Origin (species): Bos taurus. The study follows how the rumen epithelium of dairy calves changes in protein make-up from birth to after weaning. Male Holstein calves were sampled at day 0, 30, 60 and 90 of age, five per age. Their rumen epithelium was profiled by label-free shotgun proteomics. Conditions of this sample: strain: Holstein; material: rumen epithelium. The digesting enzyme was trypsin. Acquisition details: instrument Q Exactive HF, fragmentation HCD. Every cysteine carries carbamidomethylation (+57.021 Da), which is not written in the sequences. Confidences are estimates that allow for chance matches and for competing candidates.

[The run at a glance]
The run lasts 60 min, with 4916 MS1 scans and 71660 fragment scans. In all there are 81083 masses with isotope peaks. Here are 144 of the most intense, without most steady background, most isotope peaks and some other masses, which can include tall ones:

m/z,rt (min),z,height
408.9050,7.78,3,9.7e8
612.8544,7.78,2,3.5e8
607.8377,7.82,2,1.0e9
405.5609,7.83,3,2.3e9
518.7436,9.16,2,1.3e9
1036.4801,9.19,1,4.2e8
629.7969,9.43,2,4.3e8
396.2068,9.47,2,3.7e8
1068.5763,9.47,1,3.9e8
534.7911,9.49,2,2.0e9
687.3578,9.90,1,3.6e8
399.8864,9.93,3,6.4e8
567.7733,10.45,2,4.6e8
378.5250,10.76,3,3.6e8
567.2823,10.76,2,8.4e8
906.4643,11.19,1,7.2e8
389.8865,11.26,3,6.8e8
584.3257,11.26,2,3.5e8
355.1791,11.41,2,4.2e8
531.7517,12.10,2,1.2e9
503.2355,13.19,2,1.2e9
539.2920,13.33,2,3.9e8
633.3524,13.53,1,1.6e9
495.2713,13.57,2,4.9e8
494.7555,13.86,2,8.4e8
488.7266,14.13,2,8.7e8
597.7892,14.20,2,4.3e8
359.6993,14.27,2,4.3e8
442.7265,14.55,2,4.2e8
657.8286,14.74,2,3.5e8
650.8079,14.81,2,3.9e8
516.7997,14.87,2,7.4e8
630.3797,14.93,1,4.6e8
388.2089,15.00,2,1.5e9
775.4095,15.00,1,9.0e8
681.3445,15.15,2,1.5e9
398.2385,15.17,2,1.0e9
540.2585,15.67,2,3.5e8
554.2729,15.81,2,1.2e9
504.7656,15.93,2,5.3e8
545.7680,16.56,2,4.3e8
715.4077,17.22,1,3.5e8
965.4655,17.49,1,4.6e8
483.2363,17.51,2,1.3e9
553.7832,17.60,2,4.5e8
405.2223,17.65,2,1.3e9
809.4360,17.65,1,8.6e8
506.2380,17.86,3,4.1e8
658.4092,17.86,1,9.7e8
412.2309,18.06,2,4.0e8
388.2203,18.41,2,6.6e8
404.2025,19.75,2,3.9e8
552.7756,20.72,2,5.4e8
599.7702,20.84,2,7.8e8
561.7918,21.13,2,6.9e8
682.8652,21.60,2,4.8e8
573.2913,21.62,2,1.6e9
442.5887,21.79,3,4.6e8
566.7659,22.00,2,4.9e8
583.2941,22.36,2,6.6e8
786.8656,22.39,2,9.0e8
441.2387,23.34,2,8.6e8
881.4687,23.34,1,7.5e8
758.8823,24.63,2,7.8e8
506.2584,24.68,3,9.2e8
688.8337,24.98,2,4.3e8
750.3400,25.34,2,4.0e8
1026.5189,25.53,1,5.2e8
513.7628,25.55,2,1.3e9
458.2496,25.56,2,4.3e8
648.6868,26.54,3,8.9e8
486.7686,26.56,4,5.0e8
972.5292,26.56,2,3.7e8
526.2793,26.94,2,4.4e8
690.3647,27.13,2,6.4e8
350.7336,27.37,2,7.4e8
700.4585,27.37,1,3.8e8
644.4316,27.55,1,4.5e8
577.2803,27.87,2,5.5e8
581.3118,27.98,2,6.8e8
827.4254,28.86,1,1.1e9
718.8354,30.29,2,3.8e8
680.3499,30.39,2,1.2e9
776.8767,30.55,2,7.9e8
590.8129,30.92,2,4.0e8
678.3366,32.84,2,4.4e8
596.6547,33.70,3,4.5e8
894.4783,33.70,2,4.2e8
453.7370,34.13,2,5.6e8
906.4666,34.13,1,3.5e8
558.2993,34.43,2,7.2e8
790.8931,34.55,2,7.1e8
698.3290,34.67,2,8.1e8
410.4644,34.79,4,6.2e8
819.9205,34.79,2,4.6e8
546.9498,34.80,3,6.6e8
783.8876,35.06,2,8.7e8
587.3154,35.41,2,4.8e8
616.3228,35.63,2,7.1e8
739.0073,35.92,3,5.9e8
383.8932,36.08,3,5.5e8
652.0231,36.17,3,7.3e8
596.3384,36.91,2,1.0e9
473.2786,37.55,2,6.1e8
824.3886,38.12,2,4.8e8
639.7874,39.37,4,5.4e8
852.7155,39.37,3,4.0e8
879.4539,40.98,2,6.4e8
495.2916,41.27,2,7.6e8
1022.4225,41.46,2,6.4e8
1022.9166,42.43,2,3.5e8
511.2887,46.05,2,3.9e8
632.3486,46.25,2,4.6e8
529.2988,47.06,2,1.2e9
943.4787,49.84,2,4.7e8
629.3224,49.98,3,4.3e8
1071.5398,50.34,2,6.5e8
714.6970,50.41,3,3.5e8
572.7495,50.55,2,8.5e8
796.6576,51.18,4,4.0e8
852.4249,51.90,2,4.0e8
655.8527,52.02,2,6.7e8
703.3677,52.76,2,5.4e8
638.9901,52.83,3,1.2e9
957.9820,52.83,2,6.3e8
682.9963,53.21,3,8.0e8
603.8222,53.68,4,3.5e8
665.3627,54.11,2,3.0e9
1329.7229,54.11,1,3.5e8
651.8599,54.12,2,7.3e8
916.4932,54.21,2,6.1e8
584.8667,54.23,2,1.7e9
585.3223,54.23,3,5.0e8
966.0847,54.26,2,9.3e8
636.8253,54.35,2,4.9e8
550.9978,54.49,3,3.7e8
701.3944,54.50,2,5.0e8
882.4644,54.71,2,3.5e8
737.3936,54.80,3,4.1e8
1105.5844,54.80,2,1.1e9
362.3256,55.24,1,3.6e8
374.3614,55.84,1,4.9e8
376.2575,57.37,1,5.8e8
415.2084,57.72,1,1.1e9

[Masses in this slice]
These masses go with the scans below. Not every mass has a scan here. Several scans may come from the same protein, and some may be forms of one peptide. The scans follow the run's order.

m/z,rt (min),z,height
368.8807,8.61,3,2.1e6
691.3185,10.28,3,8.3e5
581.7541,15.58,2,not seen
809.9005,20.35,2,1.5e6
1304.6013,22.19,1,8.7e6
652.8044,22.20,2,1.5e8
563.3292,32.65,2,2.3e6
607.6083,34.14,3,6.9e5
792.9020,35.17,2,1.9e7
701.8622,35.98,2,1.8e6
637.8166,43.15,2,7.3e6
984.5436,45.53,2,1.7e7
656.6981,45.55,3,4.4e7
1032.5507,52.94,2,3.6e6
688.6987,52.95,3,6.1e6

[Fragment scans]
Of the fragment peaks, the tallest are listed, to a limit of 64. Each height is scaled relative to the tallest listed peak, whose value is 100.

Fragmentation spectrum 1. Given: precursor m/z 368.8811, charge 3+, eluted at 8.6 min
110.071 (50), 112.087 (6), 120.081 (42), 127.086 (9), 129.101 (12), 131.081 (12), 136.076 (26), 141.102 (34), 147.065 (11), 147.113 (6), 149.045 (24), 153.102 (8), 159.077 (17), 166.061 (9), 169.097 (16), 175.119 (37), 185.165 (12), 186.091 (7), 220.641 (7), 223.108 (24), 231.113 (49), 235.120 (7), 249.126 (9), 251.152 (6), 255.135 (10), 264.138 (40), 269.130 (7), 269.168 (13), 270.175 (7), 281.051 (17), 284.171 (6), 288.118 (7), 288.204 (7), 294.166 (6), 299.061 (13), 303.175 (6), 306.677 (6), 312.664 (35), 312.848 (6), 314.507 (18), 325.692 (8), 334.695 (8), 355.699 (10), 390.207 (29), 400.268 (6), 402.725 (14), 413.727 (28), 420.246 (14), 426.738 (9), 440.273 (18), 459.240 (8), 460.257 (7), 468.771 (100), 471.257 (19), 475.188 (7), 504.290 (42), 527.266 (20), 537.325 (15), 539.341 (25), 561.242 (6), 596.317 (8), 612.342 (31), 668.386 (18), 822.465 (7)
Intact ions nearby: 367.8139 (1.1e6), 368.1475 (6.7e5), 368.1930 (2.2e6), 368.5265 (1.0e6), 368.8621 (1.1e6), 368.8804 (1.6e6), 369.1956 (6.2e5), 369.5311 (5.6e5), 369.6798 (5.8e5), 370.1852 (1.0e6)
Best candidate: PAPARPPTAAR
Reliability: 0.80
Also possible: something unlisted 0.20
Annotation: 175.119 (y1), 612.342 (y6), 306.677 (y6++), 420.246 (y8++), 468.771 (y9++), 312.848 (y9+++), 504.290 (y10++), 169.097 (b2), 460.257 (y9-NH3++), 141.102 (a2), 112.087 (Imm-R-NH3)

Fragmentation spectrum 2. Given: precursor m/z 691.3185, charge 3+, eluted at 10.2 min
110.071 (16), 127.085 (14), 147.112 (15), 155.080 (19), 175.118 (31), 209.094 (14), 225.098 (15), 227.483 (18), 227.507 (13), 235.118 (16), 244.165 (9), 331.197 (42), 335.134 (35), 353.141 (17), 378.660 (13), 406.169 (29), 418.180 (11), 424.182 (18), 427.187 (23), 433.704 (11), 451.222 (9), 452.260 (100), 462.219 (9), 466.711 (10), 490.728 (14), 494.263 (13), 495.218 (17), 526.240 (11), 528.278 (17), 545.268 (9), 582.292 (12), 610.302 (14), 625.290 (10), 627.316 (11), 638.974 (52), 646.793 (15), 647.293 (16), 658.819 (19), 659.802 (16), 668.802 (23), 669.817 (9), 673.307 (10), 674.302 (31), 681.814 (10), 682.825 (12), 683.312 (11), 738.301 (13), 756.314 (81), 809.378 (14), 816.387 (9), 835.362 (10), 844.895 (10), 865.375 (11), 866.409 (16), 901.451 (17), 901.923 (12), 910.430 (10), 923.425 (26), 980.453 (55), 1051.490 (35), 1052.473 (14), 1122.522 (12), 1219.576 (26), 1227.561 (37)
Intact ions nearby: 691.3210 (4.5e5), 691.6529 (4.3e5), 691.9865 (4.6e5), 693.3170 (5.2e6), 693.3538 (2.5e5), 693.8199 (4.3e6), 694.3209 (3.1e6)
Best candidate: EPGSAAADGPPAAGGGGGQDPHAK
Reliability: 0.90
Annotation: 147.112 (y1), 452.260 (y4), 809.378 (y8), 866.409 (y9), 433.704 (y9++), 923.425 (y10), 462.219 (y10++), 980.453 (y11), 490.728 (y11++), 1051.490 (y12), 1122.522 (y13), 1219.576 (y14), 658.819 (y15++), 756.314 (b9), 209.094 (b2-H2O), 353.141 (b4-H2O), 424.182 (b5-H2O), 495.218 (b6-H2O), 738.301 (b9-H2O), 835.362 (b10-H2O), 127.085 (int. PG-CO), 155.080 (int. PG), 235.118 (int. PH), 110.071 (Imm-H)

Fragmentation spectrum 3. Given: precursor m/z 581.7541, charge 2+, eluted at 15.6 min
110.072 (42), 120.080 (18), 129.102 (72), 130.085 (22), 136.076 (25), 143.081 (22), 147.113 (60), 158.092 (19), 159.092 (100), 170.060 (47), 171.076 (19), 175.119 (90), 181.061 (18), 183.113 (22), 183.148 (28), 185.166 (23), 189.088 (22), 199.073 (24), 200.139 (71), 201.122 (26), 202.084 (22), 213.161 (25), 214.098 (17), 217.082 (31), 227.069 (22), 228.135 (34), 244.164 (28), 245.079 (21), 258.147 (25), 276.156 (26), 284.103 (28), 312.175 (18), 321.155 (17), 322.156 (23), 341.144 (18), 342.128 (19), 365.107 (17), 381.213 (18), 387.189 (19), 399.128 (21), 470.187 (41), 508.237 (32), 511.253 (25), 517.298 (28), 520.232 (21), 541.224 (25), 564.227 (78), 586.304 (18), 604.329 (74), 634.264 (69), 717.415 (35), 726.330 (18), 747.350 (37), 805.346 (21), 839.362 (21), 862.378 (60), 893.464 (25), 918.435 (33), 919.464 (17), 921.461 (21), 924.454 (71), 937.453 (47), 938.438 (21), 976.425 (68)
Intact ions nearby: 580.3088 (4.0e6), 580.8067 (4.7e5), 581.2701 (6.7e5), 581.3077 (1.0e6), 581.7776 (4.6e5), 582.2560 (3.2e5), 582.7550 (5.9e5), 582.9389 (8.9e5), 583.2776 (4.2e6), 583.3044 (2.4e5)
Best candidate: WNDINQCGR
Reliability: 0.99
Annotation: 175.119 (y1), 520.232 (y4), 634.264 (y5), 747.350 (y6), 862.378 (y7), 976.425 (y8), 158.092 (y1-NH3), 284.103 (b2-NH3), 399.128 (b3-NH3), 159.092 (Imm-W)

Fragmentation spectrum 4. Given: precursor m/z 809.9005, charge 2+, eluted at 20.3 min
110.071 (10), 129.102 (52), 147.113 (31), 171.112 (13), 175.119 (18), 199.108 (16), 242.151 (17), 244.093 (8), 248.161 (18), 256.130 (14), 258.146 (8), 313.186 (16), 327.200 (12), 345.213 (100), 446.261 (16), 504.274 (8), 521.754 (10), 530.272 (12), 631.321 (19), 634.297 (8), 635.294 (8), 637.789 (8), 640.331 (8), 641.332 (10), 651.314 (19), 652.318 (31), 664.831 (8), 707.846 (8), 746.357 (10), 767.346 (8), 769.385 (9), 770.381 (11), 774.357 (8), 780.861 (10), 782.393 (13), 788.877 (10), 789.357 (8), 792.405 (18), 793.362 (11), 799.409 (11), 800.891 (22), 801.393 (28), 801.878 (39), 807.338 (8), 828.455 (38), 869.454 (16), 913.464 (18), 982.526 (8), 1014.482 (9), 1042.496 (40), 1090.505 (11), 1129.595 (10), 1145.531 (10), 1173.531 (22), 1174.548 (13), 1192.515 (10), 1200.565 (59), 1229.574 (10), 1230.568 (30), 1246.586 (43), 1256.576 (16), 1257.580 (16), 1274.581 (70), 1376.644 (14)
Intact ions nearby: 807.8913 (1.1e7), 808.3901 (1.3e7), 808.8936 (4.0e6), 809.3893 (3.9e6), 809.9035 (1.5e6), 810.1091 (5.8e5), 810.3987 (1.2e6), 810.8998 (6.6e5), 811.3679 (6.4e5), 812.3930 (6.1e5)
Best candidate: RLMETPANEMTPTK
Reliability: 0.99
Annotation: 147.113 (y1), 248.161 (y2), 345.213 (y3), 446.261 (y4), 530.272 (b4), 631.321 (b5), 799.409 (b7), 913.464 (b8), 1042.496 (b9), 521.754 (b9++), 1173.531 (b10), 1274.581 (b11), 637.789 (b11++), 129.102 (y1-H2O), 327.200 (y3-H2O), 1200.565 (y11-H2O), 782.393 (b7-NH3), 1256.576 (b11-H2O), 1257.580 (b11-NH3), 1246.586 (a11), 800.891 (precursor-H2O++), 801.393 (precursor-NH3++), 171.112 (int. TP-CO), 199.108 (int. TP), 244.093 (int. NE)

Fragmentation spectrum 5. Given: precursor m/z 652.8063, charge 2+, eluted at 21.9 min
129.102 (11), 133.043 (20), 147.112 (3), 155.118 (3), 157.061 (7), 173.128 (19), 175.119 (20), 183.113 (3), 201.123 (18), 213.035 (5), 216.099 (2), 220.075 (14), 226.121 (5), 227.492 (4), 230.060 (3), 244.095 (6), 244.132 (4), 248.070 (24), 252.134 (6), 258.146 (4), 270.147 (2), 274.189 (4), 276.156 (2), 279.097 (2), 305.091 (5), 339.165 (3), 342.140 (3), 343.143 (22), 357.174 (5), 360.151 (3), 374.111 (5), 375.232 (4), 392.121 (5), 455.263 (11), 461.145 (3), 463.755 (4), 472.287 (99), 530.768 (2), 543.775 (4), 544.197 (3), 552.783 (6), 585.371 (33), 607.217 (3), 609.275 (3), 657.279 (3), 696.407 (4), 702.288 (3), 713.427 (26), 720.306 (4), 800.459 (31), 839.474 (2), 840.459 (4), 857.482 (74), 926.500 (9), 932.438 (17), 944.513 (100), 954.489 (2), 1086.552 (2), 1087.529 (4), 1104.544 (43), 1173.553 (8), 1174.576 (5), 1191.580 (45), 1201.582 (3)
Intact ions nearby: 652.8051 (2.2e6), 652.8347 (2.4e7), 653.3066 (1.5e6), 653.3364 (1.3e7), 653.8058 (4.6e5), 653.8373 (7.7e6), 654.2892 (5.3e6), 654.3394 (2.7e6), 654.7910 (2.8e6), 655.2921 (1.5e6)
Best candidate: CSSGGASLAAGPGGR
Reliability: 0.90
Annotation: 175.119 (y1), 248.070 (b2), 392.121 (b4), 607.217 (b7), 720.306 (b8), 230.060 (b2-H2O), 374.111 (b4-H2O), 702.288 (b8-H2O), 133.043 (a1), 220.075 (a2)

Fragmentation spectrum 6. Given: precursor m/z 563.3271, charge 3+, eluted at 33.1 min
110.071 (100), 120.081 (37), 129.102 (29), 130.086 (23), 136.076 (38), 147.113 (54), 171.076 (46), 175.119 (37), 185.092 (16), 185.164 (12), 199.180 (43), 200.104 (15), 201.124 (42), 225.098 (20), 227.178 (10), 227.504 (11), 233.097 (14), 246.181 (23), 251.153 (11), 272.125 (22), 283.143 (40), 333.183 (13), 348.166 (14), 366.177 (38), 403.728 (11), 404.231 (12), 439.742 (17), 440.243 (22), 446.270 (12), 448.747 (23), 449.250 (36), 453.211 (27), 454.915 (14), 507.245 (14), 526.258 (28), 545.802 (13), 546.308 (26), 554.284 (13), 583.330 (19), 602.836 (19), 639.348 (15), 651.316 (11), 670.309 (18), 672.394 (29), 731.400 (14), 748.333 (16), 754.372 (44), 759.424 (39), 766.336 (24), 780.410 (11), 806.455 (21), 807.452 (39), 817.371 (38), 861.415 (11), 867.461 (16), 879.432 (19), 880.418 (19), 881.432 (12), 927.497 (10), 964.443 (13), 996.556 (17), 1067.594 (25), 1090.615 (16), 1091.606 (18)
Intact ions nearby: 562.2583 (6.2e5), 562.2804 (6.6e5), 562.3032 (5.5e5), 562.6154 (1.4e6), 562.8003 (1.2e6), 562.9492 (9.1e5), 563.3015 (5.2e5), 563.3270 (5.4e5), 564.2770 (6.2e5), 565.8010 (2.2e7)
Best candidate: LISGLHASINVHLSAR
Reliability: 0.99
Annotation: 175.119 (y1), 333.183 (y3), 446.270 (y4), 583.330 (y5), 996.556 (y9), 1067.594 (y10), 602.836 (y11++), 731.400 (y14++), 227.178 (b2), 199.180 (a2), 110.071 (Imm-H)

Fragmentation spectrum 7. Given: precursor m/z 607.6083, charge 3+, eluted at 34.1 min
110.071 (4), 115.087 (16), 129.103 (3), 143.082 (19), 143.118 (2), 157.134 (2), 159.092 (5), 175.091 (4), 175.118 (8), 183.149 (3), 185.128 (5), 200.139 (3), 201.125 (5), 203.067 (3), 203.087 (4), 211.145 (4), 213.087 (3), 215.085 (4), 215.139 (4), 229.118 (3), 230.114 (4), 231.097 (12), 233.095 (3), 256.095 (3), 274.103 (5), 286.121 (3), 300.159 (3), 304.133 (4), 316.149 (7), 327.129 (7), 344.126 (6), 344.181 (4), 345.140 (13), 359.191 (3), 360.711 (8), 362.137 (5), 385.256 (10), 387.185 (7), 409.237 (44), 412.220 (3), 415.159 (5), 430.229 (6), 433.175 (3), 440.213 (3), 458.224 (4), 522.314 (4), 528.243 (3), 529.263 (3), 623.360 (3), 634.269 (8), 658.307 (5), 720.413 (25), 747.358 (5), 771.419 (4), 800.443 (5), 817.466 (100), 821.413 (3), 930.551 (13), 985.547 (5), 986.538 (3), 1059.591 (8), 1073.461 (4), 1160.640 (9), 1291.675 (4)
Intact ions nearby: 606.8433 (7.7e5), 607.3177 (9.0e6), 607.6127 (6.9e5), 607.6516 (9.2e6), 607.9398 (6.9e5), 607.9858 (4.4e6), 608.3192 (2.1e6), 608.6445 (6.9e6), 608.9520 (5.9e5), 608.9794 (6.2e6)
Best candidate: RPCPFWNDINQCGR picked at isotope +1
Reliability: 0.60
Also possible: something unlisted 0.40
Annotation: 175.118 (y1), 634.269 (y5), 747.358 (y6), 658.307 (b5), 1073.461 (b8), 159.092 (Imm-W)

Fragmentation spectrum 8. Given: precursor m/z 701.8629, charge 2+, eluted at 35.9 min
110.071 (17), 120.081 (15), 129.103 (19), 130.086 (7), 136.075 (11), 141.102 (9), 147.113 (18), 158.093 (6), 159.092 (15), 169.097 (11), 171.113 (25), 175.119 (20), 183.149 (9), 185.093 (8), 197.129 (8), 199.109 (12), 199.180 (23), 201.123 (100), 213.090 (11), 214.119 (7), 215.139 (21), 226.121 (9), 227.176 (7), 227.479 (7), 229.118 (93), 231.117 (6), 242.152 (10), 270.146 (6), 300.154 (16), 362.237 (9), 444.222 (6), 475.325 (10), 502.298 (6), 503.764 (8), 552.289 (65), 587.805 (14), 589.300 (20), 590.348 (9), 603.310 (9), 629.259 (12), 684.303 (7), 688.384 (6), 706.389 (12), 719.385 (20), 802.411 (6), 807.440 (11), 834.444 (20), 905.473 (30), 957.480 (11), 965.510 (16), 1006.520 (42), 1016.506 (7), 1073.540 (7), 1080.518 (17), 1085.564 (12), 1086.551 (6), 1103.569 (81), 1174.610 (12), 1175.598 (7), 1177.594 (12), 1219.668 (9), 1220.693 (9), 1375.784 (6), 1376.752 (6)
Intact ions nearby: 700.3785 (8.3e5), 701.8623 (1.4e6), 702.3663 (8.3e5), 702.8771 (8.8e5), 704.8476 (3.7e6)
Best candidate: DLAPTWEDLSKK
Reliability: 0.99
Annotation: 147.113 (y1), 362.237 (y3), 475.325 (y4), 590.348 (y5), 719.385 (y6), 905.473 (y7), 1006.520 (y8), 503.764 (y8++), 1103.569 (y9), 552.289 (y9++), 1174.610 (y10), 587.805 (y10++), 229.118 (b2), 300.154 (b3), 129.103 (y1-H2O), 130.086 (y1-NH3), 1085.564 (y9-H2O), 1086.551 (y9-NH3), 201.123 (a2), 141.102 (int. AP-CO), 169.097 (int. AP), 171.113 (int. PT-CO), 199.109 (int. PT), 270.146 (int. APT), 629.259 (int. PTWED), 159.092 (Imm-W)

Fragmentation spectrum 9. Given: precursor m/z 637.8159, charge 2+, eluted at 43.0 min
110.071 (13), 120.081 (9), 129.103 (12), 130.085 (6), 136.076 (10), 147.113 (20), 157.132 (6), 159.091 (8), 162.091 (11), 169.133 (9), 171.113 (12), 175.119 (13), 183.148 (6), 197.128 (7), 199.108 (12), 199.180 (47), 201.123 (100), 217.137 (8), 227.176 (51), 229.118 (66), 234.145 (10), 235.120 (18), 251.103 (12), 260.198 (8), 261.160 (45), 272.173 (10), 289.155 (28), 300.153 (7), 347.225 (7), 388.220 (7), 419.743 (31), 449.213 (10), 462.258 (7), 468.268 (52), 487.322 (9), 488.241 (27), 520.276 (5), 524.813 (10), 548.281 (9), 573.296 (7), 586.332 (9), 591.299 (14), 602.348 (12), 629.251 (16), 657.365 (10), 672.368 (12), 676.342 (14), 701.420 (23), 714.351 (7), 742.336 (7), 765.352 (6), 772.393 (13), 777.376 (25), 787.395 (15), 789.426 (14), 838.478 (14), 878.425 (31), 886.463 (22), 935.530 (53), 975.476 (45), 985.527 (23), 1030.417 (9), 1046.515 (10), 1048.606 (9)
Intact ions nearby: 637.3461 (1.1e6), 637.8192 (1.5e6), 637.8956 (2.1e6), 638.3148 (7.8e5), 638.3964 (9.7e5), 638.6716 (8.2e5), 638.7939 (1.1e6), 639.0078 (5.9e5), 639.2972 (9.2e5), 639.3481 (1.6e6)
Relative to scan 8, this peptide measures about 128.09 Da lighter. Recurring here: that scan's b2, b3 and y1. Shifted by that mass: scan 8's y3 to 234.145 (y2 here), y4 to 347.225 (y3 here), y5 to 462.258 (y4 here), y6 to 591.299 (y5 here), y7 to 777.376 (y6 here).
Best candidate: DLAPTWEDLSK
Reliability: 0.99
Annotation: 147.113 (y1), 234.145 (y2), 347.225 (y3), 462.258 (y4), 591.299 (y5), 777.376 (y6), 878.425 (y7), 975.476 (y8), 488.241 (y8++), 1046.515 (y9), 229.118 (b2), 300.153 (b3), 129.103 (y1-H2O), 130.085 (y1-NH3), 201.123 (a2), 742.336 (int. PTWEDL), 159.091 (Imm-W)

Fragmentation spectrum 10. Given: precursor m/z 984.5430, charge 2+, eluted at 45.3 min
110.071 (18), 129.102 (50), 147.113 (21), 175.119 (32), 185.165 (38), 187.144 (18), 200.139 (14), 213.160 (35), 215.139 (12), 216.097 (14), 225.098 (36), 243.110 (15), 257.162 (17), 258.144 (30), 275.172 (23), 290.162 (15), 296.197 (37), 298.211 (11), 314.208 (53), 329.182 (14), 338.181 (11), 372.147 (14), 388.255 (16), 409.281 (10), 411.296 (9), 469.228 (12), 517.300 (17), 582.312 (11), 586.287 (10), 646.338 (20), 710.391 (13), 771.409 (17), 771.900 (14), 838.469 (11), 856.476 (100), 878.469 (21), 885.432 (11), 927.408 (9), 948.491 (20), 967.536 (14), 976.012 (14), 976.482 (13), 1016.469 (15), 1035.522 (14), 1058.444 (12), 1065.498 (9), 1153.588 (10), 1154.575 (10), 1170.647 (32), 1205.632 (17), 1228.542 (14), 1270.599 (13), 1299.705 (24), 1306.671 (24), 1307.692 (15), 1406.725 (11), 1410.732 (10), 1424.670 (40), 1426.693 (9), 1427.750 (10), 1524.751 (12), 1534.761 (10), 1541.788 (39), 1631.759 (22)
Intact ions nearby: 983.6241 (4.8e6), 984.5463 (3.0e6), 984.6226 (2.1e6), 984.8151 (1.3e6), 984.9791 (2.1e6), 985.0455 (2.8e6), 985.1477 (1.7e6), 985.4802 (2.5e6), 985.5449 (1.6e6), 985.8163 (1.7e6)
Best candidate: LVTINQEWKPIEELQK
Reliability: 0.99
Annotation: 147.113 (y1), 275.172 (y2), 388.255 (y3), 517.300 (y4), 646.338 (y5), 856.476 (y7), 1170.647 (y9), 1299.705 (y10), 1427.750 (y11), 1541.788 (y12), 771.409 (y12++), 878.469 (y14++), 213.160 (b2), 314.208 (b3), 129.102 (y1-H2O), 257.162 (y2-H2O), 258.144 (y2-NH3), 838.469 (y7-H2O), 967.536 (y8-NH3), 1410.732 (y11-NH3), 1524.751 (y12-NH3), 296.197 (b3-H2O), 409.281 (b4-H2O), 185.165 (a2), 187.144 (int. TI-CO), 215.139 (int. TI), 243.110 (int. NQ), 329.182 (int. TIN), 469.228 (int. PIEE), 582.312 (int. PIEEL)

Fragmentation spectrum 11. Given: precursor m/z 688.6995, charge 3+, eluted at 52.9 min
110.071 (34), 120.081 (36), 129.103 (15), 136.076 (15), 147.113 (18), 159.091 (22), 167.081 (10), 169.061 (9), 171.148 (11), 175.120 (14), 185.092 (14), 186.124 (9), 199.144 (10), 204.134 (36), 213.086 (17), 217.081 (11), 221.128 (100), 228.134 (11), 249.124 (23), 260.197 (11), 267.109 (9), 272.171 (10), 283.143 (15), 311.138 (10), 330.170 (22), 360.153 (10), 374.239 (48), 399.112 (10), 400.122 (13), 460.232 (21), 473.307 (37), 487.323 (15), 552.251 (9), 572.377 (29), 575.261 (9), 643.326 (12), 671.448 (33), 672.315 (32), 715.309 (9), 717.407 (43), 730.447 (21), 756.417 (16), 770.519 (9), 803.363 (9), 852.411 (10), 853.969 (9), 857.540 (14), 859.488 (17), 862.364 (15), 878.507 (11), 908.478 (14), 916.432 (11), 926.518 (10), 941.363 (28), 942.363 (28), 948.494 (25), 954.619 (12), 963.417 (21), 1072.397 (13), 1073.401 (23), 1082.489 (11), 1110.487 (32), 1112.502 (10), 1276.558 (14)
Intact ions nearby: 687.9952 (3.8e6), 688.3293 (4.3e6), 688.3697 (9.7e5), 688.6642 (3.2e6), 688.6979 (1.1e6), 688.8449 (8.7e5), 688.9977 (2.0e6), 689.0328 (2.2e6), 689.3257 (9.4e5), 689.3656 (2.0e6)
Best candidate: TFYGLHEDFPSVVVVGLGK
Reliability: 0.99
Annotation: 147.113 (y1), 204.134 (y2), 374.239 (y4), 473.307 (y5), 572.377 (y6), 671.448 (y7), 770.519 (y8), 857.540 (y9), 908.478 (y17++), 249.124 (b2), 963.417 (b8), 1110.487 (b9), 129.103 (y1-H2O), 186.124 (y2-H2O), 1276.558 (b11-H2O), 221.128 (a2), 1082.489 (a9), 167.081 (int. PS-H2O), 171.148 (int. VV-CO), 185.092 (int. PS), 199.144 (int. VV), 228.134 (int. GLG), 267.109 (int. HE), 283.143 (int. FY-CO), 311.138 (int. FY), 360.153 (int. DFP), 110.071 (Imm-H), 120.081 (Imm-F), 136.076 (Imm-Y)

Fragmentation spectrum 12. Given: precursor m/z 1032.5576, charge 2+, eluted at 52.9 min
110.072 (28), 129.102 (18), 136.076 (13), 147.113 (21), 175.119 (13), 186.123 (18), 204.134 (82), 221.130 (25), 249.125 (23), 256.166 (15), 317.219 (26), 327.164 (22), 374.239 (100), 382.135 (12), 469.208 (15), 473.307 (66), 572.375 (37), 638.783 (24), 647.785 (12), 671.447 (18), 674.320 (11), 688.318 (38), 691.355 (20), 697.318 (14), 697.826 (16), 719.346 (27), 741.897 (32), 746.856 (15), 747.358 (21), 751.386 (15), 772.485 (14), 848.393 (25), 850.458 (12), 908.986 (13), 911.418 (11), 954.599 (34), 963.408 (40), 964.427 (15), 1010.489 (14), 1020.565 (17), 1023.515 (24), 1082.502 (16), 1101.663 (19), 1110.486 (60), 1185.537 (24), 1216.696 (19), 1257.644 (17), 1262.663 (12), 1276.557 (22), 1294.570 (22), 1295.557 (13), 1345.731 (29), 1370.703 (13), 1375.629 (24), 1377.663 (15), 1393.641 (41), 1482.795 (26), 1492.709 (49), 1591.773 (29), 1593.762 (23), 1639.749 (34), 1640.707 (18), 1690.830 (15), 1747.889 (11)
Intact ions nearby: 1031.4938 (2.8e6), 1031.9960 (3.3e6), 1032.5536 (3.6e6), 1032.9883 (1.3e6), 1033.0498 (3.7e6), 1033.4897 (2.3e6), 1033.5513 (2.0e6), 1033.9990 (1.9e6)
Same neutral mass as scan 11, at another charge and at about the same time. Shared peaks include that scan's b8, b9, y1, y2, y4, y5, y6 and y7.
Best candidate: TFYGLHEDFPSVVVVGLGK
Reliability: 0.90
Annotation: 147.113 (y1), 204.134 (y2), 317.219 (y3), 374.239 (y4), 473.307 (y5), 572.375 (y6), 671.447 (y7), 954.599 (y10), 1101.663 (y11), 1216.696 (y12), 1345.731 (y13), 1482.795 (y14), 741.897 (y14++), 249.125 (b2), 469.208 (b4), 719.346 (b6), 848.393 (b7), 963.408 (b8), 1110.486 (b9), 1294.570 (b11), 647.785 (b11++), 1393.641 (b12), 697.318 (b12++), 1492.709 (b13), 746.856 (b13++), 1591.773 (b14), 1690.830 (b15), 1747.889 (b16), 129.102 (y1-H2O), 186.123 (y2-H2O), 1276.557 (b11-H2O), 638.783 (b11-H2O++), 1375.629 (b12-H2O), 688.318 (b12-H2O++), 221.130 (a2), 691.355 (a6), 256.166 (int. VVG), 382.135 (int. HED), 110.072 (Imm-H), 136.076 (Imm-Y), 697.826 (b12++ isotope), 747.358 (b13++ isotope)

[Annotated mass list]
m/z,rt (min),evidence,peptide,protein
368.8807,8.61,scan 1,PAPARPPTAAR (uncertain),-
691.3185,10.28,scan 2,EPGSAAADGPPAAGGGGGQDPHAK,TXNDC5
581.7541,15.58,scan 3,WNDINQCGR,ERO1A
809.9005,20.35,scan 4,RLMETPANEMTPTK,LAP3
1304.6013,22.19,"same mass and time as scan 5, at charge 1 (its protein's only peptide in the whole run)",CSSGGASLAAGPGGR,MAP7D2 (rests on one peptide)
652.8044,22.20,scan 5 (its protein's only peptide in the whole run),CSSGGASLAAGPGGR,MAP7D2 (rests on one peptide)
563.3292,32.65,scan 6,LISGLHASINVHLSAR,ERO1A
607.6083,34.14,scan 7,RPCPFWNDINQCGR picked at isotope +1 (uncertain),"ERO1A, if the peptide is right"
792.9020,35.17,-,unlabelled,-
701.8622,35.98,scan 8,DLAPTWEDLSKK,TXNDC5
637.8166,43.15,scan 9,DLAPTWEDLSK,TXNDC5
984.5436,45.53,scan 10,LVTINQEWKPIEELQK,C10H15orf48
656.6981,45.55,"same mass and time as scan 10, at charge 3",LVTINQEWKPIEELQK,C10H15orf48
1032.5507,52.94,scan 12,TFYGLHEDFPSVVVVGLGK,LAP3
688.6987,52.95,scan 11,TFYGLHEDFPSVVVVGLGK,LAP3

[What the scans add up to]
- Scans 2, 8 and 9: 3 peptides of Thioredoxin domain-containing protein 5 (TXNDC5, A0A3Q1LUG9). These scans cover residues 45-68 and 360-371 of its 437 residues.
- Scans 3 and 6: 2 peptides of ERO1-like protein alpha (ERO1A, A5PJN2). These scans cover residues 88-96 and 250-265 of its 468 residues. Scan 7 may belong here too.
- Scans 4, 11 and 12: 2 peptides of Cytosol aminopeptidase (LAP3, P00727). These scans cover residues 85-103 and 201-214 of its 519 residues.